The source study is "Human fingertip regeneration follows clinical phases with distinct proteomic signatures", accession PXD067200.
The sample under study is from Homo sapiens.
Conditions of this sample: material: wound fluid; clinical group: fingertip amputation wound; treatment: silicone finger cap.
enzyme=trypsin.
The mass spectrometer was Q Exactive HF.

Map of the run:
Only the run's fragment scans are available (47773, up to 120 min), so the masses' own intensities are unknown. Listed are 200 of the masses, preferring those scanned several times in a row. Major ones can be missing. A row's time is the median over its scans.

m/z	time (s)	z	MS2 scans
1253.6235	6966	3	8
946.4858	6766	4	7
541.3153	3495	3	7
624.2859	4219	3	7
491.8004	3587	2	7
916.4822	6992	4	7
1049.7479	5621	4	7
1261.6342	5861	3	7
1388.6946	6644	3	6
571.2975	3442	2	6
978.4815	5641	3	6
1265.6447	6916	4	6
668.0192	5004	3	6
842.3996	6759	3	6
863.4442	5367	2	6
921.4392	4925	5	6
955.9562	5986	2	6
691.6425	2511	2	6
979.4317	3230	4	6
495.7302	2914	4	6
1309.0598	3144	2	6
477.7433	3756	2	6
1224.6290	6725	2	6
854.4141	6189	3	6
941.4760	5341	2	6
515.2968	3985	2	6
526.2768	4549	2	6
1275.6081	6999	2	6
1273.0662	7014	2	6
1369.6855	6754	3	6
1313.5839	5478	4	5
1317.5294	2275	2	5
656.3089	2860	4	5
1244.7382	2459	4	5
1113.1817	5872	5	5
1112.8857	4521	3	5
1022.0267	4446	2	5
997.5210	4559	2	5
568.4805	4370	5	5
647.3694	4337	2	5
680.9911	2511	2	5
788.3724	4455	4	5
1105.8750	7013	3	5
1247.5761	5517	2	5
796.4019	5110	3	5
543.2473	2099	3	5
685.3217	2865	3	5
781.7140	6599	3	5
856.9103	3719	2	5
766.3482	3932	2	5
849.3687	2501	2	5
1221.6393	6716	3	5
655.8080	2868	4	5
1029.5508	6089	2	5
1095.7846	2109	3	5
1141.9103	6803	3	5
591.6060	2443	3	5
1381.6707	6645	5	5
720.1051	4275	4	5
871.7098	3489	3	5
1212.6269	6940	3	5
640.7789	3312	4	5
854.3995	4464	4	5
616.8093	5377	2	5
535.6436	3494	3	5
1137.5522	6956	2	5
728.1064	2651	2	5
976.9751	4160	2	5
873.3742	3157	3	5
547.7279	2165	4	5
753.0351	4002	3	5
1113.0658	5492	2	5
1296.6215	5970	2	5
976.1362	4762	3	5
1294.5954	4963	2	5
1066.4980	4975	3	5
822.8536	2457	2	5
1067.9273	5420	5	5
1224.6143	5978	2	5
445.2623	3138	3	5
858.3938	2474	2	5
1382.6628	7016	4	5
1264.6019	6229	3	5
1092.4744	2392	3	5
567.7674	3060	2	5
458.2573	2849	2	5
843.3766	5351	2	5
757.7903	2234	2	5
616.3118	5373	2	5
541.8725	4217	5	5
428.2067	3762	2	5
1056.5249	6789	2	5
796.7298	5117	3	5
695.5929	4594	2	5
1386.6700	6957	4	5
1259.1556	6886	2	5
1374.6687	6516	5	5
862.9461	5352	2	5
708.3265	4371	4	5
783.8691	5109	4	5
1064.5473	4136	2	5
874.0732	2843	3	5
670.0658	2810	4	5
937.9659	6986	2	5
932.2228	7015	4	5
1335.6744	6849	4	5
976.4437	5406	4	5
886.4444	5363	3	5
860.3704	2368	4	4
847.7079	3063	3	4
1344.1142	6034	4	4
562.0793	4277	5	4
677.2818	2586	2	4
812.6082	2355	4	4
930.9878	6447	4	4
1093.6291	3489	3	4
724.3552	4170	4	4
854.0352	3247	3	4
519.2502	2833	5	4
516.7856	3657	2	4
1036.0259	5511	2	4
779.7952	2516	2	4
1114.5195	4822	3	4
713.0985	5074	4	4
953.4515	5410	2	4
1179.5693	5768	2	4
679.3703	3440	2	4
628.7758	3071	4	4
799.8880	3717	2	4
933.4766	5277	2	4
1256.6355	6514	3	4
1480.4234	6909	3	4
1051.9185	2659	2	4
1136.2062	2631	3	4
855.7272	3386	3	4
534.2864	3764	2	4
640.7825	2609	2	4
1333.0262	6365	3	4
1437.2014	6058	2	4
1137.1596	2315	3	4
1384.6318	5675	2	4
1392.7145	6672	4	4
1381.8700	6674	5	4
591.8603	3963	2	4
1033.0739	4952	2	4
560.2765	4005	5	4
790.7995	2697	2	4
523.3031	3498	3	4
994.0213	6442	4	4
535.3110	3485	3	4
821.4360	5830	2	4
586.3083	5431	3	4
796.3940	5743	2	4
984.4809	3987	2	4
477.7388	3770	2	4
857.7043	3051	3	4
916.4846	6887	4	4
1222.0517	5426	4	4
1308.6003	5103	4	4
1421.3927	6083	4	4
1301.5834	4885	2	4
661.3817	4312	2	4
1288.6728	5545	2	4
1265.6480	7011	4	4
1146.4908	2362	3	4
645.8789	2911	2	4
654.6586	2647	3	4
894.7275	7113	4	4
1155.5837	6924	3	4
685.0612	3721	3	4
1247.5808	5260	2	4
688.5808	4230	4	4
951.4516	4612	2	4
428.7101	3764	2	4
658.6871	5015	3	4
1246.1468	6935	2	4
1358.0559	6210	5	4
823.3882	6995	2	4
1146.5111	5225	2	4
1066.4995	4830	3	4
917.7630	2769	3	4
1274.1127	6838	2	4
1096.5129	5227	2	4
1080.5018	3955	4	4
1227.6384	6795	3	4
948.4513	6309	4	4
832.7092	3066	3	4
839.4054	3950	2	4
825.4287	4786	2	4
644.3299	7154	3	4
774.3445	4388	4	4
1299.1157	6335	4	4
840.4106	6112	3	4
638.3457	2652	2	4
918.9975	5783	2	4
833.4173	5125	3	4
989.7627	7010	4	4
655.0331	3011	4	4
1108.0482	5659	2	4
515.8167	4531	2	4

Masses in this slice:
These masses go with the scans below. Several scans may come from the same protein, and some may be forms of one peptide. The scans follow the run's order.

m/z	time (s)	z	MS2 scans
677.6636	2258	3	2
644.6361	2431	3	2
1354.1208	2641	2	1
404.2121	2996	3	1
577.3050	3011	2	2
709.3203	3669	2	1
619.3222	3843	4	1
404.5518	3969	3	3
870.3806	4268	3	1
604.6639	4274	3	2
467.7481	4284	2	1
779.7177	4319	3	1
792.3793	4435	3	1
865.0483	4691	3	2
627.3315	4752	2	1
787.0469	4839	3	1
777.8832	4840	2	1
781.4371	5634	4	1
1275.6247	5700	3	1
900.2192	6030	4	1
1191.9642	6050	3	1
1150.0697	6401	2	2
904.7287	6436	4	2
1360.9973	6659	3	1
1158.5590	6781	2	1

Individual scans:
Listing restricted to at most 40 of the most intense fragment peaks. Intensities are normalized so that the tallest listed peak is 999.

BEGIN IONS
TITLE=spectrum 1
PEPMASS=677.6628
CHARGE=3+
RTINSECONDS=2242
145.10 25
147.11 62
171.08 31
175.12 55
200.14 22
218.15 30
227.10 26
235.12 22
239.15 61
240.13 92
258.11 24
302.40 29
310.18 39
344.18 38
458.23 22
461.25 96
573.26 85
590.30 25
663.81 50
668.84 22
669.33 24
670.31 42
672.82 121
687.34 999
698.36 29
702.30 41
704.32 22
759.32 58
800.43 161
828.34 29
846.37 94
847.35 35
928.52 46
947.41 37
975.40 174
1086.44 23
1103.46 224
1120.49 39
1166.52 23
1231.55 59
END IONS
Proposed sequence: KAT(fo)EDEGSEQKIPEATNR
Probability: 0.55
Alternative assignments: (fo)-KATEDEGSEQKIPEATNR, 0.30
Too few site-determining ions to place the modification firmly.
From: Antithrombin-III (SERPINC1, P01008)
Ions assigned for the leading candidate: 175.12 y1 | 200.14 b2 | 227.10 int PE | 258.11 int EQ | 344.18 y6 2+ | 458.23 b4 | 461.25 y4 | 573.26 b5 | 590.30 y5 | 663.81 b12-H2O 2+ | 669.33 y6-H2O | 670.31 y6-NH3 | 672.82 b12 2+ | 687.34 y6 | 702.30 b6 | 759.32 b7 | 800.43 y7 | 828.34 b8-H2O | 846.37 b8 | 928.52 y8 | 975.40 b9 | 1086.44 b10-NH3 | 1103.46 b10 | 1231.55 b11

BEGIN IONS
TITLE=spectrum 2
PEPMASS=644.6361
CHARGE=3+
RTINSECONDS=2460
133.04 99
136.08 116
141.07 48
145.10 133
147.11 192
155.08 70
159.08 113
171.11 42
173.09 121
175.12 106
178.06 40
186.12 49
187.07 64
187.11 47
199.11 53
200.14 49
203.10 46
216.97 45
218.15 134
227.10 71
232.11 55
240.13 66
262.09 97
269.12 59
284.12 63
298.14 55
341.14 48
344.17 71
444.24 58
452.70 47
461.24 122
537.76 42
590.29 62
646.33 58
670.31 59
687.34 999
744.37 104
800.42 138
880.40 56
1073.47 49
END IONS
Proposed sequence: ATEDEGSEQK(cam)IPEATNR
Probability: 0.15
Alternative assignments: ATE(cam)DEGSEQKIPEATNR, 0.05; ATEDEGSE(cam)QKIPEATNR, 0.05; ATEDE(cam)GSEQKIPEATNR, 0.05
Too few site-determining ions to place the modification firmly.
From: Antithrombin-III (SERPINC1, P01008), if the peptide is right
Ions assigned for the leading candidate: 145.10 a2 | 155.08 b2-H2O | 159.08 int EG-CO | 173.09 b2 | 175.12 y1 | 187.07 int EG | 199.11 int PE-CO | 227.10 int PE | 284.12 b3-H2O | 298.14 int PEA | 344.17 y6 2+ | 461.24 y4 | 590.29 y5 | 670.31 y6-NH3 | 687.34 y6 | 800.42 y7 | 880.40 y15 2+

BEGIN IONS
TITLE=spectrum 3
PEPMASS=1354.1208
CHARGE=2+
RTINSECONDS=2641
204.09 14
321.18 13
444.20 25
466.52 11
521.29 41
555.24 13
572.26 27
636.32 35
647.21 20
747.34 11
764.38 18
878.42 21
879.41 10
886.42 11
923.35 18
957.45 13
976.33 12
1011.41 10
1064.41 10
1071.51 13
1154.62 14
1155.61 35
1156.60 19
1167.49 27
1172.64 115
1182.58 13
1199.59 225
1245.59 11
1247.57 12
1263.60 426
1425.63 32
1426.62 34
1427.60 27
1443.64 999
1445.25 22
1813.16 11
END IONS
Proposed sequence: unidentified

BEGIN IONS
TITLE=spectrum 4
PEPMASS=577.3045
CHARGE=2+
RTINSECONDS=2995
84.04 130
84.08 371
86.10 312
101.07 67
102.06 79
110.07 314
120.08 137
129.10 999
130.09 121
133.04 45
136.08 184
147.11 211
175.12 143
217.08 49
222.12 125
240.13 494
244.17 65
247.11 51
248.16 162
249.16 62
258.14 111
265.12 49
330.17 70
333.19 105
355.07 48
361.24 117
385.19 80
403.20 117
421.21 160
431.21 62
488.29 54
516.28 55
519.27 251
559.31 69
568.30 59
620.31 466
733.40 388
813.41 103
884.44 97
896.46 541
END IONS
Proposed sequence: EKYLTWASR
Probability: 0.99
From: Immunoglobulin heavy constant alpha 1 (IGHA1, P01876) (or a close relative)
Ions assigned: 84.04 imm(E-H2O) | 84.08 imm(K-NH3) | 86.10 imm(L/I) | 102.06 a1 | 136.08 imm(Y) | 175.12 y1 | 240.13 b2-H2O | 258.14 b2 | 333.19 y3 | 403.20 b3-H2O | 421.21 b3 | 516.28 b4-H2O | 519.27 y4 | 568.30 p-H2O 2+ | 620.31 y5 | 733.40 y6 | 896.46 y7

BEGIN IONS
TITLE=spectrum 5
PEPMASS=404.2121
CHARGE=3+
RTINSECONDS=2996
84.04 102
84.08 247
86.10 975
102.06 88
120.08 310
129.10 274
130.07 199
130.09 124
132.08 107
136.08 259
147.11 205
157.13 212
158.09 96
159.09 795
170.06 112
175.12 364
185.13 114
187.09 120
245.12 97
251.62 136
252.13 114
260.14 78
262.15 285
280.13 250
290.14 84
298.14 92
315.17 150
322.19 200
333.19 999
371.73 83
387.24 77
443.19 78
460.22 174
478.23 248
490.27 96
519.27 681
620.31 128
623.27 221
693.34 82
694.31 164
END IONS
Proposed sequence: EK(cam)YLTWASR
Probability: 0.35
Alternative assignments: (cam)-EKYLTWASR, 0.25; E(cam)KYLTWASR, 0.10
Too few site-determining ions to place the modification firmly.
From: Immunoglobulin heavy constant alpha 1 (IGHA1, P01876) (or a close relative), if the peptide is right
Ions assigned for the leading candidate: 84.04 imm(E-H2O) | 86.10 imm(L/I) | 102.06 a1 | 136.08 imm(Y) | 158.09 y1-NH3 | 159.09 imm(W) | 175.12 y1 | 245.12 y2-NH3 | 251.62 y4-NH3 2+ | 260.14 y4 2+ | 262.15 y2 | 298.14 b2-NH3 | 315.17 b2 | 333.19 y3 | 460.22 b3-H2O | 478.23 b3 | 519.27 y4 | 620.31 y5

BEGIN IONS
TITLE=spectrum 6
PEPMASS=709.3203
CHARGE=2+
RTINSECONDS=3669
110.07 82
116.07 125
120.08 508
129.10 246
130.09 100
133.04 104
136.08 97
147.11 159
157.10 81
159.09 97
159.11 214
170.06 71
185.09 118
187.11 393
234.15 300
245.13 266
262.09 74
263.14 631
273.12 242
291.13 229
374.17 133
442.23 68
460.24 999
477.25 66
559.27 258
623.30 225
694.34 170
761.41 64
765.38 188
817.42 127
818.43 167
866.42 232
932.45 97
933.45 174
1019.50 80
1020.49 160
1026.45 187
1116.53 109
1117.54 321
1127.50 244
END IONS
Proposed sequence: (ac)-TFTC(cam)TAAYPESK
Probability: 0.85
From: Immunoglobulin heavy constant alpha 1 (IGHA1, P01876)
Ions assigned: 116.07 a1 | 120.08 imm(F) | 129.10 y1-H2O | 130.09 y1-NH3 | 133.04 imm(C(cam)) | 136.08 imm(Y) | 147.11 y1 | 234.15 y2 | 262.09 int TC(cam) | 263.14 a2 | 273.12 b2-H2O | 291.13 b2 | 374.17 b3-H2O | 442.23 y4-H2O | 460.24 y4 | 623.30 y5 | 694.34 y6 | 765.38 y7 | 866.42 y8 | 1026.45 y9 | 1127.50 y10

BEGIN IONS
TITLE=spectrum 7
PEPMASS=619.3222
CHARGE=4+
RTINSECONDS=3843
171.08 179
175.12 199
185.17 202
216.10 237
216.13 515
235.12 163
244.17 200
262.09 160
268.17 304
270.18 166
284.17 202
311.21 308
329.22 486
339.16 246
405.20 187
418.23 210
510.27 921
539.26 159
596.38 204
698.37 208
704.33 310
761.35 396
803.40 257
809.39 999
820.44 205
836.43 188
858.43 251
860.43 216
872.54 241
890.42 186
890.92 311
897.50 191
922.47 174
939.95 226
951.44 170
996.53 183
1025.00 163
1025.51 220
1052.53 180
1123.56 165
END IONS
Proposed sequence: SKLPGIVAE(cam)GRDDLYVSDAFHK
Probability: 0.10
Alternative assignments: SKLPGIVAEGRDD(cam)LYVSDAFHK, 0.10; SKLPGIVAEGRD(cam)DLYVSDAFHK, 0.10
Too few site-determining ions to place the modification firmly.
From: Antithrombin-III (SERPINC1, P01008), if the peptide is right
Ions assigned for the leading candidate: 216.13 b2 | 268.17 int LPG | 270.18 int GIV | 284.17 y2 | 311.21 b3-H2O | 329.22 b3 | 596.38 b6 | 698.37 b13 2+ | 704.33 y6 | 803.40 y7 | 836.43 b15 2+ | 890.42 y15 2+ | 890.92 y15 2+ isotope | 939.95 y16 2+ | 1025.00 y18 2+

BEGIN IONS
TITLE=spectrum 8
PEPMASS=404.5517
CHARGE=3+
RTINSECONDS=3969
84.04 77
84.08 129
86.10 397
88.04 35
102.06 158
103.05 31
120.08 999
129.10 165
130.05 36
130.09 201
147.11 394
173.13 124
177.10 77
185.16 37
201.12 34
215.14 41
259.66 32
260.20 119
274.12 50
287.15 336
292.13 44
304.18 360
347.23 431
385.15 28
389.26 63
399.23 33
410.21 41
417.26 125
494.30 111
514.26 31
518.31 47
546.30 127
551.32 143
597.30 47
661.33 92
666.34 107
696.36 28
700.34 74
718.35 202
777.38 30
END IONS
Proposed sequence: FRIEDGFSLK
Probability: 0.99
From: Antithrombin-III (SERPINC1, P01008)
Ions assigned: 84.04 imm(E-H2O) | 84.08 imm(K-NH3) | 86.10 imm(L/I) | 88.04 imm(D) | 102.06 imm(E) | 120.08 imm(F) | 129.10 y1-H2O | 130.09 y1-NH3 | 147.11 y1 | 173.13 int SL-CO | 201.12 int SL | 260.20 y2 | 274.12 int GFS-H2O | 287.15 b2-NH3 | 292.13 int GFS | 304.18 b2 | 347.23 y3 | 389.26 a3 | 399.23 int RIE | 417.26 b3 | 494.30 y4 | 514.26 int RIED | 518.31 a4 | 546.30 b4 | 551.32 y5 | 661.33 b5 | 666.34 y6 | 700.34 b6-H2O | 718.35 b6 | 777.38 y7-H2O

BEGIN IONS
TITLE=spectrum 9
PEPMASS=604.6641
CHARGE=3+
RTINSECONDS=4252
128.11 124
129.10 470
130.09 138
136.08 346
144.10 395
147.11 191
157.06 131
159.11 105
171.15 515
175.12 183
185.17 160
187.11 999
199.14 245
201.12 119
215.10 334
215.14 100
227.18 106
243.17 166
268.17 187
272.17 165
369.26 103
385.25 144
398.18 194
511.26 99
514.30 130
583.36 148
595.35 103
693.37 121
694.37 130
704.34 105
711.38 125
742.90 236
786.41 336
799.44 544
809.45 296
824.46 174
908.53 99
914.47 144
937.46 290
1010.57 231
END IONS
Proposed sequence: DVLVRW(ox)LQGSQELPR
Probability: 0.75
From: Immunoglobulin heavy constant alpha 1 (IGHA1, P01876) (or a close relative), if the peptide is right
Ions assigned: 175.12 y1 | 187.11 a2 | 215.10 b2 | 272.17 y2 | 369.26 int LVR | 385.25 y3 | 514.30 y4 | 583.36 b5 | 693.37 y11 2+ | 711.38 y6-H2O | 742.90 y12 2+ | 786.41 y7 | 799.44 y13 2+ | 914.47 y8

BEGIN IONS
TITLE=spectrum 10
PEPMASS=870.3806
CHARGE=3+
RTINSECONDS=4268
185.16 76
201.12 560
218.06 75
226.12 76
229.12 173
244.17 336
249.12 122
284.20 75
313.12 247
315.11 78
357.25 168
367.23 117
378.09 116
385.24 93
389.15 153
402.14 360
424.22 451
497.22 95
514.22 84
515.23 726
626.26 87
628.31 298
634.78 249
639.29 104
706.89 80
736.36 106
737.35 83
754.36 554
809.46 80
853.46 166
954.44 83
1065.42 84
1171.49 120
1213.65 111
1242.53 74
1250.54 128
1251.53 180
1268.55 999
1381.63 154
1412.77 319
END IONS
Proposed sequence: DLC(cam)GC(cam)YSVSSVLPGC(cam)AEPW(ox)NHGK
Probability: 0.25
Alternative assignments: DLC(cam)GC(cam)YSVSSVLPGC(cam)AEPWNH(ox)GK, 0.10
Too few site-determining ions to place the modification firmly.
From: Immunoglobulin heavy constant alpha 1 (IGHA1, P01876), if the peptide is right
Ions assigned for the leading candidate: 201.12 a2 | 218.06 int C(cam)G | 229.12 b2 | 315.11 int PGC(cam) | 367.23 int VLPG | 378.09 int C(cam)GC(cam) | 389.15 b3 | 626.26 y11-NH3 2+ | 634.78 y11 2+ | 754.36 y6 | 954.44 y8 | 1171.49 y10 | 1250.54 y11-H2O | 1268.55 y11 | 1381.63 y12

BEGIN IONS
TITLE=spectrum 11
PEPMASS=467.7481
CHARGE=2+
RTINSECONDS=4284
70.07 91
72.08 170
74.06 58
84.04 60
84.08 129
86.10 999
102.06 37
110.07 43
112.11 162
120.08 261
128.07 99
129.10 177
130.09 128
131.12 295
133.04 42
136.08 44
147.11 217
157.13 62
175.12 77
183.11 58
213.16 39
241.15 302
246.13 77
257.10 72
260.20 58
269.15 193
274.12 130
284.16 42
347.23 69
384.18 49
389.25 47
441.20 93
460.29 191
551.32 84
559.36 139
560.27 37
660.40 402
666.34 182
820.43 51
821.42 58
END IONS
Relative to scan 8, the neutral mass is about 277.15 Da lighter. The peaks in common include that scan's y1, y2, y3, y5 and y6. Shifted by that mass: that scan's b4 to 269.15 (b2 here), b5 to 384.18 (b3 here), b6 to 441.20 (b4 here).
Proposed sequence: (+26)-IEDGFSLK
Probability: 0.85
From: Antithrombin-III (SERPINC1, P01008)
Ions assigned: 84.04 imm(E-H2O) | 84.08 imm(K-NH3) | 86.10 imm(L/I) | 102.06 imm(E) | 112.11 a1 | 120.08 imm(F) | 129.10 y1-H2O | 130.09 y1-NH3 | 147.11 y1 | 241.15 a2 | 260.20 y2 | 269.15 b2 | 347.23 y3 | 384.18 b3 | 441.20 b4 | 551.32 y5 | 666.34 y6

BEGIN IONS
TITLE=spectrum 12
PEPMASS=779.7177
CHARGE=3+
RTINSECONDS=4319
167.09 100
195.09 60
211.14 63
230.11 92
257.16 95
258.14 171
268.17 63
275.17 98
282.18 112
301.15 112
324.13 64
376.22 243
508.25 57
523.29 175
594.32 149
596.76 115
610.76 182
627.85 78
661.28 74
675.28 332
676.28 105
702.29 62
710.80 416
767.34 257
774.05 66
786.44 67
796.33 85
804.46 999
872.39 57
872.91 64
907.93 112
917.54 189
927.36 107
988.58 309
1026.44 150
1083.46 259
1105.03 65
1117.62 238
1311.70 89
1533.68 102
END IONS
Proposed sequence: KGDTFSC(cam)MVGHEALPLAFTQK
Probability: 0.99
From: Immunoglobulin heavy constant alpha 1 (IGHA1, P01876)
Ions assigned: 167.09 int GH-CO | 195.09 int GH | 211.14 int LP | 230.11 int TQ | 257.16 y2-H2O | 258.14 y2-NH3 | 275.17 y2 | 282.18 int ALP | 301.15 b3 | 324.13 int GHE | 376.22 y3 | 523.29 y4 | 594.32 y5 | 610.76 b11 2+ | 627.85 y11 2+ | 675.28 b12 2+ | 702.29 b13-NH3 2+ | 710.80 b13 2+ | 767.34 b14 2+ | 774.05 p-NH3 3+ | 786.44 y7-H2O | 796.33 b7 | 804.46 y7 | 907.93 b17 2+ | 917.54 y8 | 927.36 b8 | 988.58 y9 | 1026.44 b9 | 1083.46 b10 | 1105.03 y20 2+ | 1117.62 y10 | 1311.70 y12 | 1533.68 b14

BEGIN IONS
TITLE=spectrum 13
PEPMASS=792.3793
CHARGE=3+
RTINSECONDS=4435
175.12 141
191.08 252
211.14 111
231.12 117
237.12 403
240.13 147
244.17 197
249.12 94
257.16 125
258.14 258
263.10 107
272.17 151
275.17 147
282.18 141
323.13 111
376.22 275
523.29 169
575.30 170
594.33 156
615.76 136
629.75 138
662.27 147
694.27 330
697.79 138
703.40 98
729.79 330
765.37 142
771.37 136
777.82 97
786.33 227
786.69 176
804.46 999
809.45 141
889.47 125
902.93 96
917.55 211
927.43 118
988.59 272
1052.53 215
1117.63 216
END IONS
Relative to scan 12, the neutral mass is about 37.98 Da heavier. Recurring here: that scan's y2, y3, y4, y5, y7, y8, y9 and y10. Moved by the same mass, divided by the ion's charge: scan 12's b11 2+ to 629.75, b12 2+ to 694.27, b13 2+ to 729.79, b14 2+ to 786.33.
Proposed sequence: KGDTFSC(cam)M(ox)VGHEALPLAFTQK, carrying a sodium ion in place of a proton (+21.982 Da) at an undetermined site
Probability: 0.85
From: Immunoglobulin heavy constant alpha 1 (IGHA1, P01876)
Ions assigned: 211.14 int LP | 231.12 int TF-H2O | 249.12 int TF | 257.16 y2-H2O | 258.14 y2-NH3 | 275.17 y2 | 282.18 int ALP | 323.13 b3 | 376.22 y3 | 523.29 y4 | 594.33 y5 | 629.75 b11 2+ | 694.27 b12 2+ | 729.79 b13 2+ | 777.82 b14-NH3 2+ | 786.33 b14 2+ | 786.69 p-NH3 3+ | 804.46 y7 | 902.93 y16 2+ | 917.55 y8 | 988.59 y9 | 1117.63 y10

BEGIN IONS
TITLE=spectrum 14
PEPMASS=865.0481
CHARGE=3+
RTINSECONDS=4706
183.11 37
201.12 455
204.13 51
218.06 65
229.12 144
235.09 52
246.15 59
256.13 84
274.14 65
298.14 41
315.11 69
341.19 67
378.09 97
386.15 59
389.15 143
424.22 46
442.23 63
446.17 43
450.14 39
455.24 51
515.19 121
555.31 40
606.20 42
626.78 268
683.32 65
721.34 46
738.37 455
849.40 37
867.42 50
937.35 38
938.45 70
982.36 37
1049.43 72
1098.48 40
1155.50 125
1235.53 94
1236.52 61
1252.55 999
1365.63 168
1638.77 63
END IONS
Proposed sequence: DLC(cam)GC(cam)YSVSSVLPGC(cam)AEPWNHGK
Probability: 0.99
From: Immunoglobulin heavy constant alpha 1 (IGHA1, P01876)
Ions assigned: 201.12 a2 | 204.13 y2 | 218.06 int C(cam)G | 229.12 b2 | 298.14 int AEP | 315.11 int PGC(cam) | 341.19 y3 | 378.09 int C(cam)GC(cam) | 386.15 int PGC(cam)A | 389.15 b3 | 446.17 b4 | 455.24 y4 | 515.19 int PGC(cam)AE | 606.20 b5 | 626.78 y11 2+ | 683.32 y12 2+ | 721.34 y6-NH3 | 738.37 y6 | 849.40 y7-H2O | 867.42 y7 | 937.35 b8-H2O | 938.45 y8 | 1098.48 y9 | 1155.50 y10 | 1235.53 y11-NH3 | 1252.55 y11 | 1365.63 y12 | 1638.77 y15

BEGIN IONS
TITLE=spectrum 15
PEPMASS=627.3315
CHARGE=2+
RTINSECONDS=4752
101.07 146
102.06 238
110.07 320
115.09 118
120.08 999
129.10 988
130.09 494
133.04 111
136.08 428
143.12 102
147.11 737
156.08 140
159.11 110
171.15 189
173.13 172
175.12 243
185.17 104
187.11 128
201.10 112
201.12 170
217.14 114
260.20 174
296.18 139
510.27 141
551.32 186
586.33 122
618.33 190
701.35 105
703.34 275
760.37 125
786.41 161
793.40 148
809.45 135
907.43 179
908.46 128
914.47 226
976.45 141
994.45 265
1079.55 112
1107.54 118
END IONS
Relative to scan 8, the neutral mass is about 42.02 Da heavier. The peaks in common include scan 8's y1, y2 and y5. Shifted by that mass: scan 8's b5 to 703.34, b6 to 760.37.
Proposed sequence: (ac)-FRIEDGFSLK
Probability: 0.75
From: Antithrombin-III (SERPINC1, P01008), if the peptide is right
Ions assigned: 102.06 imm(E) | 120.08 imm(F) | 129.10 y1-H2O | 130.09 y1-NH3 | 147.11 y1 | 173.13 int SL-CO | 201.12 int SL | 260.20 y2 | 551.32 y5 | 618.33 p-H2O 2+ | 703.34 b5 | 760.37 b6 | 907.43 b7 | 908.46 y8 | 976.45 b8-H2O | 994.45 b8 | 1079.55 a9 | 1107.54 b9

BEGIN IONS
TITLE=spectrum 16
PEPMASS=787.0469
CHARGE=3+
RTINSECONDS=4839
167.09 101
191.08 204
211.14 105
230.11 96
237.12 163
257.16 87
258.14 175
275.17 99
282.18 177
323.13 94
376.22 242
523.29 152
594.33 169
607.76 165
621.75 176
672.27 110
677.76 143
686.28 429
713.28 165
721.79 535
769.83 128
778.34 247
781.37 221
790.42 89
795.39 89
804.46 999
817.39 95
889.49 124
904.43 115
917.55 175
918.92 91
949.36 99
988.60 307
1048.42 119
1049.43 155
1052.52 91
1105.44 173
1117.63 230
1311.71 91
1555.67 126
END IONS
Against scan 13, this peptide measures about 16.00 Da lighter. Recurring here: scan 13's b3, y2, y3, y4, y5, y7, y8 and y10. Moved by the same mass, divided by the ion's charge: that scan's b11 2+ to 621.75, b12 2+ to 686.28, b13 2+ to 721.79, b14 2+ to 778.34.
Proposed sequence: KGDTFSC(cam)MVGHEALPLAFTQK, carrying a sodium ion in place of a proton (+21.982 Da) at an undetermined site
Probability: 0.90
From: Immunoglobulin heavy constant alpha 1 (IGHA1, P01876)
Ions assigned: 211.14 int LP | 230.11 int TQ | 257.16 y2-H2O | 258.14 y2-NH3 | 275.17 y2 | 282.18 int ALP | 323.13 b3 | 376.22 y3 | 523.29 y4 | 594.33 y5 | 621.75 b11 2+ | 677.76 b12-NH3 2+ | 686.28 b12 2+ | 713.28 b13-NH3 2+ | 721.79 b13 2+ | 769.83 b14-NH3 2+ | 778.34 b14 2+ | 781.37 p-NH3 3+ | 804.46 y7 | 917.55 y8 | 918.92 b17 2+ | 949.36 b8 | 1048.42 b9 | 1049.43 b9 isotope | 1105.44 b10 | 1117.63 y10 | 1311.71 y12 | 1555.67 b14

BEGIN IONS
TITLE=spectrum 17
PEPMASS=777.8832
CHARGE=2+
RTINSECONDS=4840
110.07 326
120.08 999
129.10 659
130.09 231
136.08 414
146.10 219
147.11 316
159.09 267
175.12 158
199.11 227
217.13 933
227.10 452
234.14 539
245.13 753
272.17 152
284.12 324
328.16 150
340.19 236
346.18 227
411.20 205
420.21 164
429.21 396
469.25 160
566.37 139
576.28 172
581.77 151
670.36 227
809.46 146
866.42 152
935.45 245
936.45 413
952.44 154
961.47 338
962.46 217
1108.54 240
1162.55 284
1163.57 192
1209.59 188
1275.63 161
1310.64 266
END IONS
Proposed sequence: (+26)-FATTFYQHLADSK
Probability: 0.85
From: Antithrombin-III (SERPINC1, P01008)
Ions assigned: 110.07 imm(H) | 120.08 imm(F) | 129.10 y1-H2O | 130.09 y1-NH3 | 136.08 imm(Y) | 146.10 a1 | 147.11 y1 | 217.13 a2 | 234.14 y2 | 245.13 b2 | 346.18 b3 | 420.21 y4 | 429.21 b4-H2O | 576.28 b5-H2O | 670.36 y6 | 961.47 y8 | 1108.54 y9 | 1209.59 y10 | 1310.64 y11

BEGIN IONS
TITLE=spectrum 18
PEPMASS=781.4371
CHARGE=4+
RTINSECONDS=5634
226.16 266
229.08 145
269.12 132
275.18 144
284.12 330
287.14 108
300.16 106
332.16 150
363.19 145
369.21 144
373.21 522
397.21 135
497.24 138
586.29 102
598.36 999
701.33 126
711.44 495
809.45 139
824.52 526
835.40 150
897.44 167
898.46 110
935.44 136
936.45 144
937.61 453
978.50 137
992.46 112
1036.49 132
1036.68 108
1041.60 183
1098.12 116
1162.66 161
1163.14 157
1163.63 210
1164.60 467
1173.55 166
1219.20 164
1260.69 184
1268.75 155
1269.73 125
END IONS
Proposed sequence: VAEGTQVLELPFK(me3)GDDITMVLILPKPEK
Probability: 0.35
From: Antithrombin-III (SERPINC1, P01008), if the peptide is right
Ions assigned: 226.16 int PK | 269.12 int GTQ-H2O | 287.14 int GTQ | 300.16 b3 | 332.16 int TMV | 373.21 y3 | 586.29 b6 | 598.36 y5 | 711.44 y6 | 824.52 y7 | 937.61 y8 | 978.50 b18 2+ | 1036.68 y9 | 1163.14 y20 2+ | 1268.75 y11

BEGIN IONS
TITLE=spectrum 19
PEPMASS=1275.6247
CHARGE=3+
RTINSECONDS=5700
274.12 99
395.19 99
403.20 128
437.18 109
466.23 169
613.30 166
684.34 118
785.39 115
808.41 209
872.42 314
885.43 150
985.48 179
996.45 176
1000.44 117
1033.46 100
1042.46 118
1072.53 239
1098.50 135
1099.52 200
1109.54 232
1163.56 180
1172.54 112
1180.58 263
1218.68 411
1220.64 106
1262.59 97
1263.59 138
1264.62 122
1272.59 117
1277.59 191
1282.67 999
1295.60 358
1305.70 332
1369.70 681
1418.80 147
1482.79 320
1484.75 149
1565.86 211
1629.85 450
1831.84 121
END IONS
Proposed sequence: FATTFYQHLADSKNDNDNIFLSPLSISTAFAM(ox)TK
Probability: 0.90
From: Antithrombin-III (SERPINC1, P01008)
Ions assigned: 395.19 y3 | 403.20 b4-H2O | 466.23 y4 | 613.30 y5 | 684.34 y6 | 785.39 y7 | 808.41 y8-CH4SO | 872.42 y8 | 996.45 b8 | 1033.46 b18-NH3 2+ | 1072.53 y10 | 1098.50 b19 2+ | 1109.54 b9 | 1163.56 b10-NH3 | 1180.58 b10 | 1218.68 y12-CH4SO | 1263.59 b22-NH3 2+ | 1277.59 b11-H2O | 1282.67 y12 | 1295.60 b11 | 1305.70 y13-CH4SO | 1369.70 y13 | 1482.79 y14 | 1565.86 y15-CH4SO | 1629.85 y15

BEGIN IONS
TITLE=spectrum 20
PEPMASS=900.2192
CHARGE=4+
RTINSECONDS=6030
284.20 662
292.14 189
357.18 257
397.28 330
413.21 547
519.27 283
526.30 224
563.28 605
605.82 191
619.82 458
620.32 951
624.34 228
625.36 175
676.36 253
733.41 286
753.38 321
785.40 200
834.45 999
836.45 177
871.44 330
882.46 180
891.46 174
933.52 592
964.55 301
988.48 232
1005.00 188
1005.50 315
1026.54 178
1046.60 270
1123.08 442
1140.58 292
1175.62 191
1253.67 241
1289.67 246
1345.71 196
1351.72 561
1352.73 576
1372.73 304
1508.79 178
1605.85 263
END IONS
Proposed sequence: SGNTFRPEVHLLPPPSEELALNELVTLTC(cam)LAR, carrying an aluminium ion in place of three protons (+23.958 Da) at an undetermined site
Probability: 0.40
From: Immunoglobulin heavy constant alpha 1 (IGHA1, P01876) (or a close relative), if the peptide is right
Ions assigned: 357.18 int LNE | 519.27 y4 | 563.28 b10 2+ | 619.82 b11 2+ | 620.32 y5 | 676.36 b12 2+ | 733.41 y6 | 834.45 y7 | 933.52 y8 | 988.48 b9 | 1046.60 y9 | 1351.72 b12 | 1352.73 b12 isotope

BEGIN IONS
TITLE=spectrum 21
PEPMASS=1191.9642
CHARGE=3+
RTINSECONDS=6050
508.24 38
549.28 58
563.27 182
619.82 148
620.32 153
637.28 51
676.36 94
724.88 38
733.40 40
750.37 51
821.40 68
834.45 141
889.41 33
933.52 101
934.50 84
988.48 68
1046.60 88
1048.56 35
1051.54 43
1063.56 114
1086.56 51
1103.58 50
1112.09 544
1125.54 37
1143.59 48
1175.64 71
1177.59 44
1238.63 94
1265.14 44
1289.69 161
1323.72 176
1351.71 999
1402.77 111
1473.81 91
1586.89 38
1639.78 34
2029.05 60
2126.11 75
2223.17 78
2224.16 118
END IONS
Proposed sequence: SGNTFRPEVHLLPPPSEELALNELVTLTC(cam)LAR
Probability: 0.99
From: Immunoglobulin heavy constant alpha 1 (IGHA1, P01876) (or a close relative)
Ions assigned: 508.24 int PPPSE | 563.27 b10 2+ | 619.82 b11 2+ | 620.32 y5 | 637.28 int PPPSEE | 676.36 b12 2+ | 724.88 b13 2+ | 733.40 y6 | 834.45 y7 | 889.41 b8 | 933.52 y8 | 988.48 b9 | 1046.60 y9 | 1063.56 y19 2+ | 1086.56 b20 2+ | 1103.58 y20-NH3 2+ | 1112.09 y20 2+ | 1125.54 b10 | 1175.64 y10 | 1238.63 b11 | 1289.69 y11 | 1323.72 a12 | 1351.71 b12 | 1402.77 y12 | 1473.81 y13 | 1586.89 y14 | 2029.05 y18 | 2126.11 y19 | 2223.17 y20 | 2224.16 y20 isotope

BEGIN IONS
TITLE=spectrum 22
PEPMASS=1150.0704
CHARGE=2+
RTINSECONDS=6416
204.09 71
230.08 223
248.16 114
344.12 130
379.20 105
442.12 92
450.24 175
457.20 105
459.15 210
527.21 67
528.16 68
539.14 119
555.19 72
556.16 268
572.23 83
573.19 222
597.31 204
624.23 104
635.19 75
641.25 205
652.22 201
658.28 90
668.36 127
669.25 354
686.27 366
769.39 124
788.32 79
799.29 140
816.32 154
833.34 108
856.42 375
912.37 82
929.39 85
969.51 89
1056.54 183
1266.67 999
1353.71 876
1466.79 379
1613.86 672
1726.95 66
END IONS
Proposed sequence: NDNDNIFLSPLSISTAFAMTK
Probability: 0.99
From: Antithrombin-III (SERPINC1, P01008)
Ions assigned: 230.08 b2 | 248.16 y2 | 344.12 b3 | 379.20 y3 | 442.12 b4-NH3 | 450.24 y4 | 457.20 int NDNI | 459.15 b4 | 556.16 b5-NH3 | 573.19 b5 | 597.31 y5 | 658.28 a6 | 668.36 y13-H2O 2+ | 669.25 b6-NH3 | 686.27 b6 | 769.39 y7 | 816.32 b7-NH3 | 833.34 b7 | 856.42 y8 | 929.39 b8-NH3 | 969.51 y9 | 1056.54 y10 | 1266.67 y12 | 1353.71 y13 | 1466.79 y14 | 1613.86 y15 | 1726.95 y16

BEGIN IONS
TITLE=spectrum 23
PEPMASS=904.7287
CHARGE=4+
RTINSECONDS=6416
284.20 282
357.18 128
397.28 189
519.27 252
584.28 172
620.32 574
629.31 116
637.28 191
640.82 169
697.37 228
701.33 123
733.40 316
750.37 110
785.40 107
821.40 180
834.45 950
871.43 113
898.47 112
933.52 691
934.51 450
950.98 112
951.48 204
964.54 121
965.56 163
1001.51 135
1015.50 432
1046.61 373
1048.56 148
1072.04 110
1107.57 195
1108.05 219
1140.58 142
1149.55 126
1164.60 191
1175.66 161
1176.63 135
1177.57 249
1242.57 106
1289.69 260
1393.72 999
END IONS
Proposed sequence: none found

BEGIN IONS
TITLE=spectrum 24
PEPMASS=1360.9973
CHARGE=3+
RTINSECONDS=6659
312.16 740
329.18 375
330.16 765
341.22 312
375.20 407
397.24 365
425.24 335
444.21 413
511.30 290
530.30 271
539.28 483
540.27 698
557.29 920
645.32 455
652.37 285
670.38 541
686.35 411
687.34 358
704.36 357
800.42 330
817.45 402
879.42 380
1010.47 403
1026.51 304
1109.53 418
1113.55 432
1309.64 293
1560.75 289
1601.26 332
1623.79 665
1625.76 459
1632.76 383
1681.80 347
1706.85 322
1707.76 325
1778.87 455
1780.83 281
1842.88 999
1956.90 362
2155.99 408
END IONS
Proposed sequence: IDTINLFPATLFDAYMVAQNPGEWM(ox)LSC(cam)QNLNHLK
Probability: 0.90
From: Ceruloplasmin (CP, P00450)
Ions assigned: 312.16 b3-H2O | 329.18 int TIN | 330.16 b3 | 341.22 int INL | 375.20 int NLF | 425.24 b4-H2O | 444.21 int DTIN | 511.30 y4 | 530.30 int PATLF | 539.28 b5-H2O | 540.27 b5-NH3 | 557.29 b5 | 645.32 int PATLFD | 652.37 b6-H2O | 670.38 b6 | 687.34 y11 2+ | 800.42 b7-NH3 | 817.45 b7 | 1026.51 y8 | 1113.55 y9 | 1623.79 y28-H2O 2+ | 1632.76 y28 2+ | 1842.88 y15 | 1956.90 y16 | 2155.99 y18

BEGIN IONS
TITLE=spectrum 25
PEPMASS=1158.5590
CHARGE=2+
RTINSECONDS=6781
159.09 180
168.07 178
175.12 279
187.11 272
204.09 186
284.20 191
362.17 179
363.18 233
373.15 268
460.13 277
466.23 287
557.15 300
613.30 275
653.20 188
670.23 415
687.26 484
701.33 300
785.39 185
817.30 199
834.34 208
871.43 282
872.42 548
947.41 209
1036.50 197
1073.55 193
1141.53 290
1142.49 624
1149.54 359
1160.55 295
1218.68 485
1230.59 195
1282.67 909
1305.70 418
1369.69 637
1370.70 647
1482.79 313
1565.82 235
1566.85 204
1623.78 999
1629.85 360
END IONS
Compared with scan 19, the neutral mass is about 1508.75 Da lighter. The peaks in common include that scan's y4, y5, y7, y8, y12, y13, y14 and y15.
Proposed sequence: NDN(deam)DNIFLSPLSISTAFAM(ox)TK
Probability: 0.65
Alternative assignments: N(deam)DNDNIFLSPLSISTAFAM(ox)TK, 0.20
Too few site-determining ions to place the modification firmly.
From: Antithrombin-III (SERPINC1, P01008)
Ions assigned for the leading candidate: 460.13 b4 | 466.23 y4 | 557.15 b5-NH3 | 613.30 y5 | 670.23 b6-NH3 | 687.26 b6 | 785.39 y7 | 817.30 b7-NH3 | 834.34 b7 | 872.42 y8 | 947.41 b8 | 1149.54 p-H2O 2+ | 1218.68 y12-CH4SO | 1282.67 y12 | 1369.69 y13 | 1370.70 y13 isotope | 1482.79 y14 | 1629.85 y15

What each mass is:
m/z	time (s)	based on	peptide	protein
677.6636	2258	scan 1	KAT(fo)EDEGSEQKIPEATNR (site uncertain)	SERPINC1
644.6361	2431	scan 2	ATEDEGSEQK(cam)IPEATNR (only a guess)	SERPINC1, if the peptide is right
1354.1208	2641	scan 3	unlabelled	-
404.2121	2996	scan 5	EK(cam)YLTWASR (only a guess)	IGHA1 (or a close relative), if the peptide is right
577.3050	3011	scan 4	EKYLTWASR	IGHA1 (or a close relative)
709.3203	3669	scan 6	(ac)-TFTC(cam)TAAYPESK	IGHA1
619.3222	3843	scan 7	SKLPGIVAE(cam)GRDDLYVSDAFHK (only a guess)	SERPINC1, if the peptide is right
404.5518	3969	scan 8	FRIEDGFSLK	SERPINC1
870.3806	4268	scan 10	DLC(cam)GC(cam)YSVSSVLPGC(cam)AEPW(ox)NHGK (only a guess)	IGHA1, if the peptide is right
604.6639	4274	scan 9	DVLVRW(ox)LQGSQELPR (uncertain)	IGHA1 (or a close relative), if the peptide is right
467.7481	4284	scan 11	(+26)-IEDGFSLK	SERPINC1
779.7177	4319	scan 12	KGDTFSC(cam)MVGHEALPLAFTQK	IGHA1
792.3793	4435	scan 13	KGDTFSC(cam)M(ox)VGHEALPLAFTQK with a sodium ion in place of a proton (+21.982 Da) (unlocalised)	IGHA1
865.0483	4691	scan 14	DLC(cam)GC(cam)YSVSSVLPGC(cam)AEPWNHGK	IGHA1
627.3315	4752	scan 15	(ac)-FRIEDGFSLK (uncertain)	SERPINC1, if the peptide is right
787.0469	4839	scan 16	KGDTFSC(cam)MVGHEALPLAFTQK, carrying a sodium ion in place of a proton (+21.982 Da) at an undetermined site	IGHA1
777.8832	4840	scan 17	(+26)-FATTFYQHLADSK	SERPINC1
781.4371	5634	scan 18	VAEGTQVLELPFK(me3)GDDITMVLILPKPEK (only a guess)	SERPINC1, if the peptide is right
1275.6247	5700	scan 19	FATTFYQHLADSKNDNDNIFLSPLSISTAFAM(ox)TK	SERPINC1
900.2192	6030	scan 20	SGNTFRPEVHLLPPPSEELALNELVTLTC(cam)LAR, carrying an aluminium ion in place of three protons (+23.958 Da) at an undetermined site (only a guess)	IGHA1 (or a close relative), if the peptide is right
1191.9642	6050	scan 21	SGNTFRPEVHLLPPPSEELALNELVTLTC(cam)LAR	IGHA1 (or a close relative)
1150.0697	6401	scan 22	NDNDNIFLSPLSISTAFAMTK	SERPINC1
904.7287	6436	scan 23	unlabelled	-
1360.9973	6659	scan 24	IDTINLFPATLFDAYMVAQNPGEWM(ox)LSC(cam)QNLNHLK	CP
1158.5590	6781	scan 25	NDN(deam)DNIFLSPLSISTAFAM(ox)TK (site uncertain)	SERPINC1

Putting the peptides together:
- Scans 1, 8, 11, 17, 19, 22 and 25: 6 peptides of Antithrombin-III (SERPINC1, P01008). These scans cover residues 61-78, 90-123 and 355-364 of its 464 residues. Scans 2, 7, 15 and 18 may belong here too.
- Scans 4, 6, 12, 13, 14, 16 and 21: 5 peptides of Immunoglobulin heavy constant alpha 1 (IGHA1, P01876). These scans cover residues 178-212, 222-253, 274-282 and 307-327 of its 398 residues. 2 of the peptides could also come from a close relative. Scans 5, 9, 10 and 20 may belong here too.